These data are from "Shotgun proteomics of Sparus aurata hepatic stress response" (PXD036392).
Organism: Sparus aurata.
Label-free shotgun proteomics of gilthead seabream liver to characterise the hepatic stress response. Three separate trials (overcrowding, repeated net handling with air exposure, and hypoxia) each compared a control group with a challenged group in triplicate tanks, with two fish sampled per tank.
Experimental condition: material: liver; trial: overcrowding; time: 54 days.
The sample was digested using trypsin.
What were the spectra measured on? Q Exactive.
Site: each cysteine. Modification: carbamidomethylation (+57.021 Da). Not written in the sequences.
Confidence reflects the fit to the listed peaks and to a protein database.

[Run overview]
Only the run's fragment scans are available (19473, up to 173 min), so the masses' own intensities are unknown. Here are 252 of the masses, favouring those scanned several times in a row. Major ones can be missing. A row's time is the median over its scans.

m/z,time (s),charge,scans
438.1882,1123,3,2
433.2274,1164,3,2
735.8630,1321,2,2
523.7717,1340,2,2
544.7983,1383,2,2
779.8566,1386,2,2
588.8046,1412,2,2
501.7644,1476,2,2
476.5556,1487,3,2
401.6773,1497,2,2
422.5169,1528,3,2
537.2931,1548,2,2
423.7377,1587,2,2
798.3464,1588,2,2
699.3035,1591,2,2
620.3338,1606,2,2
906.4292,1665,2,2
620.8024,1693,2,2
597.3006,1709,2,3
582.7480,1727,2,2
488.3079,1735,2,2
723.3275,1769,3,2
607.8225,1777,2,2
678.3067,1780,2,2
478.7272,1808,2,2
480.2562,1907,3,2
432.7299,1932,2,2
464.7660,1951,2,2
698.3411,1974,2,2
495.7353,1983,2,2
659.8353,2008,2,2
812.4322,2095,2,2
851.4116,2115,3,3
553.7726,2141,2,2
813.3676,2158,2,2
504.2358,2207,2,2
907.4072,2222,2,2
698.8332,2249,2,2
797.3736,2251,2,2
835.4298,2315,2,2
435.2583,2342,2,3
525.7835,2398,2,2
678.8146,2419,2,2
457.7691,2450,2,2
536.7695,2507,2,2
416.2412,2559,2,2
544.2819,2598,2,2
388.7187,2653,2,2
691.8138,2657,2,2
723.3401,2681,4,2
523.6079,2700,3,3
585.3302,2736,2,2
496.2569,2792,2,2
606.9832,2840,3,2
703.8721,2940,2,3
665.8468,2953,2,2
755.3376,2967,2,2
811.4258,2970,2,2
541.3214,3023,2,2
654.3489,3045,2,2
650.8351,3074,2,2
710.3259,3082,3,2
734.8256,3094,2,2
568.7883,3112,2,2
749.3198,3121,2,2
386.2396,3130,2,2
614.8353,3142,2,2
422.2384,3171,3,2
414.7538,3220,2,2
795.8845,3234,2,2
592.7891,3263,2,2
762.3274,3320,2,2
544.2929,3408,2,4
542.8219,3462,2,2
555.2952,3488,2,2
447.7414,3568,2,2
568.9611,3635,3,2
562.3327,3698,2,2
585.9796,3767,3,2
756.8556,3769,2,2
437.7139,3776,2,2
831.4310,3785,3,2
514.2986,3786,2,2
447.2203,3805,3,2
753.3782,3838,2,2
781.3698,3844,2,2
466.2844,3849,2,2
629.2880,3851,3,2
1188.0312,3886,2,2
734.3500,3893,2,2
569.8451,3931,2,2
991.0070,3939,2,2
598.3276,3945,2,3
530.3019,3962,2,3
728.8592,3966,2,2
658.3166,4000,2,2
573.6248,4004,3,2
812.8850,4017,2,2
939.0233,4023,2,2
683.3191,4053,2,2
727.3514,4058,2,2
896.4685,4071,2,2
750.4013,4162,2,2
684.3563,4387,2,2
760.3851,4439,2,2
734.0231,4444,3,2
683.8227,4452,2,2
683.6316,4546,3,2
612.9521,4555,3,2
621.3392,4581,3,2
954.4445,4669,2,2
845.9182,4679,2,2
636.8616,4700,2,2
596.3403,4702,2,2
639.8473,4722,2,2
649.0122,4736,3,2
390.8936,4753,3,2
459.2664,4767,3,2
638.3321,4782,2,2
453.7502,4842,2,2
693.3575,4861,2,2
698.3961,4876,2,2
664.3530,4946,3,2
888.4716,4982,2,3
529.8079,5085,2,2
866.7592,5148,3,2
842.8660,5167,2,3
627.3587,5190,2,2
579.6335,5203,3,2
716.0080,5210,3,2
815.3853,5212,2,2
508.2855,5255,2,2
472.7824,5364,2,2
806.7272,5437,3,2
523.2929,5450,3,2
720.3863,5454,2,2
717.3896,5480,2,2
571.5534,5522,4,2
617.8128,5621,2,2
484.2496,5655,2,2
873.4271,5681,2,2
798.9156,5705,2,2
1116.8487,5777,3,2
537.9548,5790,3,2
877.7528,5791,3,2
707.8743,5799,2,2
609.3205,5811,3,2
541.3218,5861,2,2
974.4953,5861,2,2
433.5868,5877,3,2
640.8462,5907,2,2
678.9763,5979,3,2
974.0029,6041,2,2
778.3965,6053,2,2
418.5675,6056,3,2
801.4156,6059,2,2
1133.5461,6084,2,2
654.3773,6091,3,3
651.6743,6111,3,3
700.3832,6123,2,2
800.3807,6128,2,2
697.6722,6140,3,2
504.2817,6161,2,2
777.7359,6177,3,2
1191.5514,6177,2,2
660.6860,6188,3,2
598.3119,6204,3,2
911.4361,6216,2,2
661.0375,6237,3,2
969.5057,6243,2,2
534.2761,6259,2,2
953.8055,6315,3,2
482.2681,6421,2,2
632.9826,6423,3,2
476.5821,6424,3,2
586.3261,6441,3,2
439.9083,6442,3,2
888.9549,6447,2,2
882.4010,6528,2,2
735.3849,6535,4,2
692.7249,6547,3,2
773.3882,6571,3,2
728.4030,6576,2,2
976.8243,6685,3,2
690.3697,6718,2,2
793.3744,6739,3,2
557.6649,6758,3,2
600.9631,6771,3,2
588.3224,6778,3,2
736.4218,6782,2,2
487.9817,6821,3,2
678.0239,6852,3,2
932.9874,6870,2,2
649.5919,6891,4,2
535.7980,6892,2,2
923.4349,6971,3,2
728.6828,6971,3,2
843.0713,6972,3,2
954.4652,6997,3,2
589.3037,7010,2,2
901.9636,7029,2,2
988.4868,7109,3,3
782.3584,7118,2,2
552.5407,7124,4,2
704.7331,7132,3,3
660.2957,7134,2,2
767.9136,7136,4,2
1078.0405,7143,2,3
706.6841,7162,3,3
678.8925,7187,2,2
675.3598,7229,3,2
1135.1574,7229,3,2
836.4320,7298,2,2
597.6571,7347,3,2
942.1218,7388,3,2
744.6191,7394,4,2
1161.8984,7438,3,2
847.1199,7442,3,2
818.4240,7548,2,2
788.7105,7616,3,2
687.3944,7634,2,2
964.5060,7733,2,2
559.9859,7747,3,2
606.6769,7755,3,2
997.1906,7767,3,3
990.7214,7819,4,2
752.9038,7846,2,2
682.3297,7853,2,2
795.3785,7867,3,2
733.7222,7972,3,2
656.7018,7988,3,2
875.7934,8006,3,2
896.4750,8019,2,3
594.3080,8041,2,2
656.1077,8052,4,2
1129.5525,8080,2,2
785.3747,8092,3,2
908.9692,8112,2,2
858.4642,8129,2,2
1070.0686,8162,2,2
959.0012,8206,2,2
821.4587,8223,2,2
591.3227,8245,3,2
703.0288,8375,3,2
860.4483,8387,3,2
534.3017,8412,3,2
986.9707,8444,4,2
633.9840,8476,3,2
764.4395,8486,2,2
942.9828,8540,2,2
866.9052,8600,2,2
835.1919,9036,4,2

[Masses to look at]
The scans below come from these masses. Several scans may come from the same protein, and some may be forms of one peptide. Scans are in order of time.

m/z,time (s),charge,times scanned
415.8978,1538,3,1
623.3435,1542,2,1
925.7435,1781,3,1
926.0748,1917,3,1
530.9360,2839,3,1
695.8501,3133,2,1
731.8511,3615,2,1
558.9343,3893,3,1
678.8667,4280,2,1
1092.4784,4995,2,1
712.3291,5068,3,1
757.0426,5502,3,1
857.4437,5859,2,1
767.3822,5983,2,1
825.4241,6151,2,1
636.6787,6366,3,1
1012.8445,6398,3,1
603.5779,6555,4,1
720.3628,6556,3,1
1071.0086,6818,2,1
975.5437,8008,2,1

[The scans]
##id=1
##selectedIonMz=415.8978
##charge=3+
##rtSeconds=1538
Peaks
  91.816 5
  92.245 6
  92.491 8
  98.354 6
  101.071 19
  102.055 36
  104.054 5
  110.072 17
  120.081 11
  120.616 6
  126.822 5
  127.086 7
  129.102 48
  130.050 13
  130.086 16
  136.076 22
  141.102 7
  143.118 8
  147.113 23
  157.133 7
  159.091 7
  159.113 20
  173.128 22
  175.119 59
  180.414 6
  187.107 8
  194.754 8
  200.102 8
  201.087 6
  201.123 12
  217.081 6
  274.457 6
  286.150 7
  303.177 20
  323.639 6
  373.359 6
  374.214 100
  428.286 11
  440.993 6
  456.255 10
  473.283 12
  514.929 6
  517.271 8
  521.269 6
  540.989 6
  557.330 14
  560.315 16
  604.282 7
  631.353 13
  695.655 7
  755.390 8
Fragment matches: 374.214 -> y3; 175.119 -> y1; 102.055 -> immonium E; 303.177 -> y2; 101.071 -> immonium Q; 560.315 -> y5; 557.330 -> b5; 473.283 -> y4; 428.286 -> b4; 456.255 -> y4-17; 755.390 -> b7-18; 286.150 -> y2-17
Top candidate: KLSVEESVAQR
Conf.: 0.99
Other candidates: none found
Source protein: Epiplakin 1 (EPPK1, A0A671YTV5)

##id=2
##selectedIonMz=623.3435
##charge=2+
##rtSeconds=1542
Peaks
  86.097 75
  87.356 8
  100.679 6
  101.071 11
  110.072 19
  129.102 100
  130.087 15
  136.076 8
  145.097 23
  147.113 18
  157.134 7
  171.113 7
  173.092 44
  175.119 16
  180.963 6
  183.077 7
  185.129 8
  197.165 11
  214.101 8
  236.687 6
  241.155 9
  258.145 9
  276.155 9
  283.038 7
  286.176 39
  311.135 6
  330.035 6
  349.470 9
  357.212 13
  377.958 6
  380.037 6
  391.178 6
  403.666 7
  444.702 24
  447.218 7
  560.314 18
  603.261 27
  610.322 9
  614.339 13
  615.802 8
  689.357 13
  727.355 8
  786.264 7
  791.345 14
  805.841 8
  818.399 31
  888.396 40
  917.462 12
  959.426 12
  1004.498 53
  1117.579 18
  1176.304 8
Fragment matches: 86.097 -> immonium L/I; 1004.498 -> y9; 818.399 -> y7; 560.314 -> y5; 1117.579 -> y10; 175.119 -> y1; 614.339 -> p-18^2+; 689.357 -> y6; 917.462 -> y8; 101.071 -> immonium Q; 258.145 -> int SVA
Top candidate: KLSVEESVAQR
Conf.: 0.99
Other candidates: none found
Source protein: Epiplakin 1 (EPPK1, A0A671YTV5)
Looks chimeric with: TAIAPSTPDDEK (2+), giving 147.113 -> y1; 173.092 -> b2; 276.155 -> y2; 286.176 -> b3; 357.212 -> b4; 603.261 -> y5; 791.345 -> y7; 888.396 -> y8; 959.426 -> y9

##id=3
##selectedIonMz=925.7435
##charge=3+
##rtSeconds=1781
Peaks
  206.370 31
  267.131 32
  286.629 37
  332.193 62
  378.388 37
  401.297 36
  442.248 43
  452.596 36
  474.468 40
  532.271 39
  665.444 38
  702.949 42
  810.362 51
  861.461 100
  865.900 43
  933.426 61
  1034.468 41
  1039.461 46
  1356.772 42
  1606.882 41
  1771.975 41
Fragment matches: 332.193 -> y3; 933.426 -> y9; 810.362 -> b8-18; 1039.461 -> b10-18; 1034.468 -> y10; 532.271 -> y5
Top candidate: SPEQGEVTQTEGSEGPQTNGETAEGQK
Conf.: 0.60
Other candidates: something else (0.40)
Source protein: Y-box binding protein 2 (YBX2, A0A671W9V7), if the peptide is right

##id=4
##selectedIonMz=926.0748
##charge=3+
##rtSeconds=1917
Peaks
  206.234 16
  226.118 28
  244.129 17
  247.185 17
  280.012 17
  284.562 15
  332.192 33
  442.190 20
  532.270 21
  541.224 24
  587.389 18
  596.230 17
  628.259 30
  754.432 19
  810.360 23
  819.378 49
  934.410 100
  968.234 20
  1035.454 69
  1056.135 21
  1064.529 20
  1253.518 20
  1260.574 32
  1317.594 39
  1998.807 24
Fragment matches: 934.410 -> y9; 1035.454 -> y10; 819.378 -> y8; 1317.594 -> y13; 332.192 -> y3; 1260.574 -> y12; 628.259 -> b6; 226.118 -> int PQ; 541.224 -> int PEQGE; 810.360 -> b8-18; 532.270 -> y5; 442.190 -> b4
Top candidate: SPEQGEVTQTEGSEGPQTN(deam)GETAEGQK
Conf.: 0.90
Other candidates: none found
Source protein: Y-box binding protein 2 (YBX2, A0A671W9V7)

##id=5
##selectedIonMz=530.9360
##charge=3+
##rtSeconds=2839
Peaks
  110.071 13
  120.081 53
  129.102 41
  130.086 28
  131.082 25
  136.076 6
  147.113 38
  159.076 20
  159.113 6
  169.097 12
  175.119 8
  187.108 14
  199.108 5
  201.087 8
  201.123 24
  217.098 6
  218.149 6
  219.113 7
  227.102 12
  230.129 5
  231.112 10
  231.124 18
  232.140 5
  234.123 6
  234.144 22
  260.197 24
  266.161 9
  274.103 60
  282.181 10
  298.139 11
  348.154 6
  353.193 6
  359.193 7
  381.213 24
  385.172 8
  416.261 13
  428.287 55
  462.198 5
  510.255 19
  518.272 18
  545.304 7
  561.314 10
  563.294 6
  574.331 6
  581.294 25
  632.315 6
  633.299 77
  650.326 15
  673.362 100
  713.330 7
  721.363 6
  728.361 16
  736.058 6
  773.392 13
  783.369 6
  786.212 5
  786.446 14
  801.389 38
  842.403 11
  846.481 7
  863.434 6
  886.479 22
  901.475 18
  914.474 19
Fragment matches: 633.299 -> b6-17; 120.081 -> immonium F; 129.102 -> y1-18; 147.113 -> y1; 130.086 -> y1-17; 581.294 -> y5; 381.213 -> y3; 234.144 -> y2; 510.255 -> y4; 728.361 -> y6; 650.326 -> b6; 110.071 -> immonium H; 842.403 -> y7; 298.139 -> int PEA; 266.161 -> b2; 385.172 -> int PEAS; 632.315 -> b6-18; 863.434 -> b8; 348.154 -> int FAE; 563.294 -> b5; 462.198 -> int NFAE
Top candidate: KHPEASVNFAEFSK
Conf.: 0.99
Other candidates: none found
Source protein: High mobility group-T protein-like (LOC115594324, A0A671YGC2)

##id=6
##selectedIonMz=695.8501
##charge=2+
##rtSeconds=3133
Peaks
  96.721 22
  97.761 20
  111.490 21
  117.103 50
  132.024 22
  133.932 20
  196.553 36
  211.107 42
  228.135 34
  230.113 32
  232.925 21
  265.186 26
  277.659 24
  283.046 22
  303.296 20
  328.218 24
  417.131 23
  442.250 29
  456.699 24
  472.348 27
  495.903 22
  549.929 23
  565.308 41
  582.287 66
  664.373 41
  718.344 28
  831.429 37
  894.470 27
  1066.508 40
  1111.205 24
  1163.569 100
Fragment matches: 1163.569 -> y11; 582.287 -> y11^2+; 211.107 -> b2-17; 565.308 -> y5; 664.373 -> y6; 1066.508 -> y10; 228.135 -> b2; 894.470 -> y8
Top candidate: VQPGDTEVAGYVR
Conf.: 0.90
Other candidates: none found
Source protein: Probable serine carboxypeptidase CPVL (CPVL, A0A671UP64)

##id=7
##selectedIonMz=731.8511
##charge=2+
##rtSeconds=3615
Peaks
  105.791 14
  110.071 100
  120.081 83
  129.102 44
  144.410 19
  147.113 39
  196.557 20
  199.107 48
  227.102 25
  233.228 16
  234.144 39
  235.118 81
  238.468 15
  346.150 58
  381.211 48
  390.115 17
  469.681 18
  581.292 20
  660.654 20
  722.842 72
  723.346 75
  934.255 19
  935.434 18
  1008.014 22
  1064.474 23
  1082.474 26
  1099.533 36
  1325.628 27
Against scan 5, this peptide measures about 128.10 Da lighter. Recurring here: scan 5's y1, y2, y3 and y5.
Fragment matches: 110.071 -> immonium H; 120.081 -> immonium F; 235.118 -> b2; 723.346 -> p-17^2+; 722.842 -> p-18^2+; 346.150 -> b3-18; 199.107 -> int PE-28; 381.211 -> y3; 129.102 -> y1-18; 234.144 -> y2; 147.113 -> y1; 1099.533 -> y10; 1325.628 -> y12; 1082.474 -> b10; 227.102 -> int PE; 1064.474 -> b10-18; 581.292 -> y5; 935.434 -> b9-18
Top candidate: HPEASVNFAEFSK
Conf.: 0.99
Other candidates: none found
Source protein: High mobility group-T protein-like (LOC115594324, A0A671YGC2)

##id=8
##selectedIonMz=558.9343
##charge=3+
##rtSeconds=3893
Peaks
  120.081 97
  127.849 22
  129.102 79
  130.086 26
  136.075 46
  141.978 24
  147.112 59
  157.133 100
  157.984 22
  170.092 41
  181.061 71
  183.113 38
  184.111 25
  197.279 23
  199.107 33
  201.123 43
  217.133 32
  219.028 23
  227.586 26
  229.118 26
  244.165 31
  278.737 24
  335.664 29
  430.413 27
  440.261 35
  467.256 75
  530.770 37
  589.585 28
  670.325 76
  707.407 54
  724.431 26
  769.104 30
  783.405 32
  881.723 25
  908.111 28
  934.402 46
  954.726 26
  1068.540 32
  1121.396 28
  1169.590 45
Fragment matches: 120.081 -> immonium F; 670.325 -> y5; 1169.590 -> y10; 783.405 -> y6; 1068.540 -> y9; 335.664 -> y5^2+
Top candidate: NM(ox)PFTDAVIHETQR
Conf.: 0.90
Other candidates: none found
Source protein: Uncharacterized protein (LOC115574503, A0A671X3S2)

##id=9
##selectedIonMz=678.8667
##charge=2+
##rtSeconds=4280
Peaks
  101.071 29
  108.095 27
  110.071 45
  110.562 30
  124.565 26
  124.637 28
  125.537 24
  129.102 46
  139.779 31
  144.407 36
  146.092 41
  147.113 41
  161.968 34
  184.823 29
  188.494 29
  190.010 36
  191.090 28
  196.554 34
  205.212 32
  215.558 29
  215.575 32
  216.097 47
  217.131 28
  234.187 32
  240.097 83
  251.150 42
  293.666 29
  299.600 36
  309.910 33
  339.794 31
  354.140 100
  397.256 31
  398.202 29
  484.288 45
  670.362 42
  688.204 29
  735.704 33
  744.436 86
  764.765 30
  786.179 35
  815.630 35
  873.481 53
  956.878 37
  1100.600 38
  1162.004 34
Fragment matches: 354.140 -> b3-17; 744.436 -> y6; 240.097 -> b2-17; 873.481 -> y7; 129.102 -> y1-18; 484.288 -> y4; 110.071 -> immonium H; 670.362 -> p-17^2+; 147.113 -> y1; 1100.600 -> y9; 397.256 -> y3; 101.071 -> a1
Top candidate: QQNLELFSHLK
Conf.: 0.99
Other candidates: none found
Source protein: Uncharacterized protein (LOC115574503, A0A671X3S2)

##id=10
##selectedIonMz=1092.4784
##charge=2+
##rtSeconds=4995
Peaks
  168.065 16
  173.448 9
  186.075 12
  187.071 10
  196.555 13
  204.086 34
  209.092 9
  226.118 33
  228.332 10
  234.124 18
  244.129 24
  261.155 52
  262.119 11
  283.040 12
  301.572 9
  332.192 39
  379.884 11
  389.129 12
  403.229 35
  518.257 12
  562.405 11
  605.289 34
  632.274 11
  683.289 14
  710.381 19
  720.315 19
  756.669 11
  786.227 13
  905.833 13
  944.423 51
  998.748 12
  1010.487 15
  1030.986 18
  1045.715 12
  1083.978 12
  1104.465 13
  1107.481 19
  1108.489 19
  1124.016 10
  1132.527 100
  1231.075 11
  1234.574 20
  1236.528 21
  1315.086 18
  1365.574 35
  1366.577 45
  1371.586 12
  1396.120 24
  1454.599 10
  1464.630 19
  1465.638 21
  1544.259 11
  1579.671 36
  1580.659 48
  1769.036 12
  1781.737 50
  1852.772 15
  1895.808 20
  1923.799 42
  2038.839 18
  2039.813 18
Fragment matches: 261.155 -> y2; 944.423 -> b7; 1781.737 -> b14; 1366.577 -> b10 iso1; 1923.799 -> b16; 332.192 -> y3; 1579.671 -> b12; 403.229 -> y4; 1365.574 -> b10; 605.289 -> y6; 244.129 -> y2-17; 1236.528 -> b9; 1465.638 -> b11 iso1; 1895.808 -> a16; 1464.630 -> b11; 1108.489 -> b8 iso1; 1107.481 -> b8; 720.315 -> y7; 234.124 -> a2; 1852.772 -> b15; 683.289 -> b10^2+; 389.129 -> int DSDA; 518.257 -> y5; 262.119 -> b2; 187.071 -> int DA
Top candidate: NFFTRYDYEEVDSDAANK
Conf.: 0.99
Other candidates: none found
Source protein: Phosphoglucomutase 1 (efcab7, A0A671W698)

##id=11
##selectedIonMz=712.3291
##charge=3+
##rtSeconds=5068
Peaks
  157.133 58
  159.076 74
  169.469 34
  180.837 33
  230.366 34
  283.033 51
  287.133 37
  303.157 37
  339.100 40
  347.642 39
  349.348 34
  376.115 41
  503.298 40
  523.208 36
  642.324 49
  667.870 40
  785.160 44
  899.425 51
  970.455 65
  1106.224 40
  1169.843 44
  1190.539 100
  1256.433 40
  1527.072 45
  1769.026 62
Fragment matches: 1190.539 -> y10; 159.076 -> b2; 970.455 -> y8; 899.425 -> y7; 642.324 -> y5; 376.115 -> int EDM; 287.133 -> b3
Top candidate: SAQAIEDMVGYAQETQHEK
Conf.: 0.90
Other candidates: none found
Source protein: 26S proteasome non-ATPase regulatory subunit 1 (PSMD1, A0A671Z486)

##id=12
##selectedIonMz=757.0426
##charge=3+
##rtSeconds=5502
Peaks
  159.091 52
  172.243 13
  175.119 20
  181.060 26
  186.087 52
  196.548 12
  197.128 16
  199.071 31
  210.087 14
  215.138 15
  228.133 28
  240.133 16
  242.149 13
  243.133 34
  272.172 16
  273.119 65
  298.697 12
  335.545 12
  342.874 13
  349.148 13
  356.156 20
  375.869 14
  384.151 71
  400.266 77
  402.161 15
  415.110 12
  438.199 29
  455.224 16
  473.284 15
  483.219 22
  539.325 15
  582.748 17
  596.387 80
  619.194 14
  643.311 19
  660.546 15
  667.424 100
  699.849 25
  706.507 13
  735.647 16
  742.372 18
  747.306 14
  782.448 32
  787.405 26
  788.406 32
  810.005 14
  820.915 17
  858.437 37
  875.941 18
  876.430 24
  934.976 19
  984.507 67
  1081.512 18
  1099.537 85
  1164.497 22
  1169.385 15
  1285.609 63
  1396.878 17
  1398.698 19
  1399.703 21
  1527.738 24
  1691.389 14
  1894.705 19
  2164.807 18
Fragment matches: 667.424 -> y6; 1099.537 -> y10; 596.387 -> y5; 400.266 -> y3; 384.151 -> b4-18; 984.507 -> b9; 273.119 -> int SGQ; 1285.609 -> b11; 159.091 -> immonium W; 186.087 -> int GQ; 243.133 -> int IE; 782.448 -> y7; 199.071 -> b2-18; 228.133 -> int QV; 699.849 -> y12^2+; 876.430 -> y15-17^2+; 1527.738 -> y13; 483.219 -> b5-18; 1399.703 -> y12 iso1; 1398.698 -> y12; 643.311 -> y11^2+; 742.372 -> b7; 875.941 -> y15-18^2+; 820.915 -> y14^2+; 197.128 -> int PV; 215.138 -> int IE-28; 402.161 -> b4; 242.149 -> int QI; 298.697 -> y5^2+
Top candidate: ESGQVQIELWDSDDAPVPRK
Conf.: 0.99
Other candidates: none found
Source protein: Glyoxylate reductase/hydroxypyruvate reductase (grhprb, A0A671UIE2)

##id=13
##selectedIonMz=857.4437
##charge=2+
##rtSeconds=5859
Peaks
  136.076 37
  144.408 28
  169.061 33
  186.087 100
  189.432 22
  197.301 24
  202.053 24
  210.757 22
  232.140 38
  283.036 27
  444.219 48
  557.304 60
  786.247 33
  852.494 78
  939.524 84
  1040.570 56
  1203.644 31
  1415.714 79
Fragment matches: 186.087 -> b2; 939.524 -> y9; 1415.714 -> y13; 852.494 -> y8; 557.304 -> y5; 1040.570 -> y10; 444.219 -> y4; 232.140 -> y2; 136.076 -> immonium Y; 169.061 -> b2-17; 1203.644 -> y11
Top candidate: GQLPDYTSPVVLPDGR
Conf.: 0.99
Other candidates: none found
Source protein: Developmentally-regulated GTP-binding protein 1 (DRG1, A0A671YBN4)

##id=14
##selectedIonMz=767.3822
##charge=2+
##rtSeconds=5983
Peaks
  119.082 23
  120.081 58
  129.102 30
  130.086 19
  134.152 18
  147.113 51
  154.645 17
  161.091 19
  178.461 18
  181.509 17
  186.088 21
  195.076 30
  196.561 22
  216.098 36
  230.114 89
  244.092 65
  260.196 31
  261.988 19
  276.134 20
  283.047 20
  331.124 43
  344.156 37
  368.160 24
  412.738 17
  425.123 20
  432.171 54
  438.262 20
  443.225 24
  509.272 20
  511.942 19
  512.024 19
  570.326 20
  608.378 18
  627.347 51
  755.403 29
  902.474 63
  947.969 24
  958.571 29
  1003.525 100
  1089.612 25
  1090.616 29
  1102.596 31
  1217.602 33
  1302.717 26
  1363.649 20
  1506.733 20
Fragment matches: 1003.525 -> y8; 244.092 -> int QD; 902.474 -> y7; 120.081 -> immonium F; 432.171 -> b4; 147.113 -> y1; 627.347 -> y5; 331.124 -> int SQD; 216.098 -> int SQ; 260.196 -> y2; 1102.596 -> y9; 129.102 -> y1-18; 755.403 -> y6; 368.160 -> int GYF; 443.225 -> y7-17^2+; 186.088 -> int QG; 276.134 -> int FQ; 570.326 -> y4; 161.091 -> a2; 130.086 -> y1-17
Top candidate: TSQDVTFQGYFIK
Conf.: 0.99
Other candidates: none found
Source protein: a variant or close relative of Uncharacterized protein (LOC115574503, A0A671X3S2)

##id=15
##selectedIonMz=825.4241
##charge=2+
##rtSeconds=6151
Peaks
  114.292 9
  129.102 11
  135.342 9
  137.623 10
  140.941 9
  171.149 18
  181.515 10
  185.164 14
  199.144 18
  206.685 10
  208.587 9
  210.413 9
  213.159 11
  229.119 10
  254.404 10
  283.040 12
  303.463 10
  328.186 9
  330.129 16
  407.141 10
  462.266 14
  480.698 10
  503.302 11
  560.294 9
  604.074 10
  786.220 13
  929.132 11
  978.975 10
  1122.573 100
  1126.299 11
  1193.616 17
Fragment matches: 1122.573 -> y10; 171.149 -> a2; 199.144 -> b2; 1193.616 -> y11; 330.129 -> int EEA; 462.266 -> y4; 229.119 -> int VE; 328.186 -> b3
Top candidate: VVEEAPSTFLDSVTR
Conf.: 0.90
Other candidates: none found
Source protein: Propionyl-CoA carboxylase alpha chain, mitochondrial (PCCA, A0A671W3Z5)

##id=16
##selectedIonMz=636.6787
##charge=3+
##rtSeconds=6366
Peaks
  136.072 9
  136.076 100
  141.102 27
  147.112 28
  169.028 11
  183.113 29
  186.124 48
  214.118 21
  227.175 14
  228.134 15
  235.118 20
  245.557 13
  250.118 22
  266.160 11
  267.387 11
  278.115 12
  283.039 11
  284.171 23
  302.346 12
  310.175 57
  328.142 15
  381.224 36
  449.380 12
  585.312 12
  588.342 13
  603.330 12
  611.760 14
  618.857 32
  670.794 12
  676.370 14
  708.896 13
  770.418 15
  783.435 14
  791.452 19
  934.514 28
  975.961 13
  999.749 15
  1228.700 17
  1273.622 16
Fragment matches: 136.076 -> immonium Y; 310.175 -> y2; 618.857 -> y11^2+; 147.112 -> y1; 1273.622 -> b12; 228.134 -> b2; 676.370 -> y12^2+; 783.435 -> y14^2+
Top candidate: INDTIDFRGPSGLLVYK
Conf.: 0.90
Other candidates: none found
Source protein: NADH-cytochrome b5 reductase (CYB5R3, A0A671XFI9)

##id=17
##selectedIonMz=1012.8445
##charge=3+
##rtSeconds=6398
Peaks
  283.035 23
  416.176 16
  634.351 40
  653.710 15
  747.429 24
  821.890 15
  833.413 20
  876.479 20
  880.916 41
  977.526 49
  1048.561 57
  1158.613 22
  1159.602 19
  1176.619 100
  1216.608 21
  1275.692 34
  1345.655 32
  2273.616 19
Fragment matches: no ion series assigned
Top candidate: unidentified

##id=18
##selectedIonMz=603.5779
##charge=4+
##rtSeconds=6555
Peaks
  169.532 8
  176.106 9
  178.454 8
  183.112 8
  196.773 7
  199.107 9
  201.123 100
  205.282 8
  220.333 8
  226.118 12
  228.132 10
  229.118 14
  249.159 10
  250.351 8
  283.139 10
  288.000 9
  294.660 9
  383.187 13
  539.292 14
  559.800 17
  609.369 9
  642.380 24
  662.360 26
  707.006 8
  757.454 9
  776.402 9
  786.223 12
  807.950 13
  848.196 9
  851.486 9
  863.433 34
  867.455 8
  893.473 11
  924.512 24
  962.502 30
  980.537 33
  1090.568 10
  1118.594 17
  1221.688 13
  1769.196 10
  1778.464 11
Fragment matches: 201.123 -> a2; 863.433 -> y7; 962.502 -> y8; 662.360 -> y5; 229.118 -> b2; 1090.568 -> y9; 776.402 -> y6
Top candidate: DILLRPELEEIQVSNPDRFK
Conf.: 0.90
Other candidates: none found
Source protein: NADH-cytochrome b5 reductase (CYB5R3, A0A671XFI9)

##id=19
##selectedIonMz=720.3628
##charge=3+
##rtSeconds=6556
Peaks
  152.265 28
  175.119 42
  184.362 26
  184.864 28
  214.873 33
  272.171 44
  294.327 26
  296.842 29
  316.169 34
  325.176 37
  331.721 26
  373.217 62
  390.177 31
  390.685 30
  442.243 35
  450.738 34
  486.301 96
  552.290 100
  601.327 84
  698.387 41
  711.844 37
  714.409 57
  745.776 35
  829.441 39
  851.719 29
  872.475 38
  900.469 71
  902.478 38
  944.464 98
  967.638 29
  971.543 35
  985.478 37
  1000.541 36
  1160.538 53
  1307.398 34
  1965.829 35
Fragment matches: 552.290 -> b4; 944.464 -> y8; 486.301 -> y4; 601.327 -> y5; 900.469 -> b8; 373.217 -> y3; 714.409 -> y6; 1160.538 -> y10; 272.171 -> y2; 175.119 -> y1; 829.441 -> y7; 872.475 -> a8; 325.176 -> b5^2+; 316.169 -> b5-18^2+; 450.738 -> b8^2+
Top candidate: FRFTPPPGVSEDDLDLTPR
Conf.: 0.99
Other candidates: none found
Source protein: Uncharacterized protein (LOC115574503, A0A671X3S2)

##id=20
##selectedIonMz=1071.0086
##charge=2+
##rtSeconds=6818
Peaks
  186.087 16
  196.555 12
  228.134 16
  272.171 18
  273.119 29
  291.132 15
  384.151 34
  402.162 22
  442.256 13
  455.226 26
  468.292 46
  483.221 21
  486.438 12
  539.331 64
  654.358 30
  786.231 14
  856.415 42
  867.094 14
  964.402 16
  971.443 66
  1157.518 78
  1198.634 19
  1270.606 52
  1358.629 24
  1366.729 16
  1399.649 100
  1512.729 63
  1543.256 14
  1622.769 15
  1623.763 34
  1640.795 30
Compared with scan 12, the neutral mass is about 128.10 Da lighter. The peaks in common include that scan's b4. Shifted by that mass: scan 12's y5 to 468.292 (y4 here), y6 to 539.331 (y5 here), y7 to 654.358 (y6 here), y10 to 971.443 (y9 here), y12 to 1270.606 (y11 here).
Fragment matches: 1399.649 -> y12; 1157.518 -> y10; 971.443 -> y9; 539.331 -> y5; 1512.729 -> y13; 1270.606 -> y11; 468.292 -> y4; 856.415 -> y8; 384.151 -> b4-18; 1623.763 -> y14-17; 654.358 -> y6; 1640.795 -> y14; 273.119 -> int SGQ; 402.162 -> b4; 483.221 -> b5-18; 272.171 -> y2; 228.134 -> int QV; 186.087 -> int GQ; 1622.769 -> y14-18
Top candidate: ESGQVQIELWDSDDAPVPR
Conf.: 0.99
Other candidates: none found
Source protein: Glyoxylate reductase/hydroxypyruvate reductase (grhprb, A0A671UIE2)

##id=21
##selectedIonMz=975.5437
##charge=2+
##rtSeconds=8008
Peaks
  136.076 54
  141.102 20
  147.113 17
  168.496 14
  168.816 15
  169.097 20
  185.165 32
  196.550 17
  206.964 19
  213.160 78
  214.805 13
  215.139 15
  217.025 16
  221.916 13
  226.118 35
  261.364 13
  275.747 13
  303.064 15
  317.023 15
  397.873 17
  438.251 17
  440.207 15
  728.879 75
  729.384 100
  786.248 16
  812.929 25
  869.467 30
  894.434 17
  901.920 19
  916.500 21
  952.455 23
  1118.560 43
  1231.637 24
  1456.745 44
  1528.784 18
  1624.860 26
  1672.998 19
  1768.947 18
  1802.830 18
Fragment matches: 729.384 -> y13^2+ iso1; 213.160 -> b2; 728.879 -> y13^2+; 1456.745 -> y13; 1118.560 -> y10; 226.118 -> int PQ; 185.165 -> a2; 869.467 -> y16^2+; 1624.860 -> y15; 812.929 -> y15^2+; 1231.637 -> y11; 916.500 -> y8; 141.102 -> int PA-28; 169.097 -> int PA; 147.113 -> y1
Top candidate: LVLPAPQISDAELEEVVK
Conf.: 0.90
Other candidates: none found
Source protein: Cell division cycle 5-like protein (CDC5L, A0A671VPG4)

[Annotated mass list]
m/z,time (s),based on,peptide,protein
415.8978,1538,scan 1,KLSVEESVAQR,EPPK1
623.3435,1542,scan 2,KLSVEESVAQR,EPPK1
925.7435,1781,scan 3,SPEQGEVTQTEGSEGPQTNGETAEGQK (uncertain),"YBX2, if the peptide is right"
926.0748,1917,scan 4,SPEQGEVTQTEGSEGPQTN(deam)GETAEGQK,YBX2
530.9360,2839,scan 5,KHPEASVNFAEFSK,High mobility group-T protein-like (A0A671YGC2)
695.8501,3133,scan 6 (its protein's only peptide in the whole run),VQPGDTEVAGYVR,CPVL (rests on one peptide)
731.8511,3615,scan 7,HPEASVNFAEFSK,High mobility group-T protein-like (A0A671YGC2)
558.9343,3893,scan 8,NM(ox)PFTDAVIHETQR,Uncharacterized protein (A0A671X3S2)
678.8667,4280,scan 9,QQNLELFSHLK,Uncharacterized protein (A0A671X3S2)
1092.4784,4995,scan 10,NFFTRYDYEEVDSDAANK,efcab7
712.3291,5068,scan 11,SAQAIEDMVGYAQETQHEK,PSMD1
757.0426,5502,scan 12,ESGQVQIELWDSDDAPVPRK,grhprb
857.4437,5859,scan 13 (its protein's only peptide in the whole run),GQLPDYTSPVVLPDGR,DRG1 (rests on one peptide)
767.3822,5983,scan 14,TSQDVTFQGYFIK,a variant or close relative of Uncharacterized protein (A0A671X3S2)
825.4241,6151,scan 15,VVEEAPSTFLDSVTR,PCCA
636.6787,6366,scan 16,INDTIDFRGPSGLLVYK,CYB5R3
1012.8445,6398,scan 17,no label,-
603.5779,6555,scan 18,DILLRPELEEIQVSNPDRFK,CYB5R3
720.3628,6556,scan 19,FRFTPPPGVSEDDLDLTPR,Uncharacterized protein (A0A671X3S2)
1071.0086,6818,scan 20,ESGQVQIELWDSDDAPVPR,grhprb
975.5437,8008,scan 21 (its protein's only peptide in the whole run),LVLPAPQISDAELEEVVK,CDC5L (rests on one peptide)

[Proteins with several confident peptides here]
- Scans 5 and 7: 2 peptides of High mobility group-T protein-like (LOC115594324, A0A671YGC2). These scans cover residues 29-42 of its 206 residues.
- Scans 8, 9, 14 and 19: 4 peptides of Uncharacterized protein (LOC115574503, A0A671X3S2) or of its close relatives.
- Scans 12 and 20: 2 peptides of Glyoxylate reductase/hydroxypyruvate reductase (grhprb, A0A671UIE2). These scans cover residues 55-74 of its 366 residues.
- Scans 16 and 18: 2 peptides of NADH-cytochrome b5 reductase (CYB5R3, A0A671XFI9). These scans cover residues 157-173 and 236-255 of its 322 residues.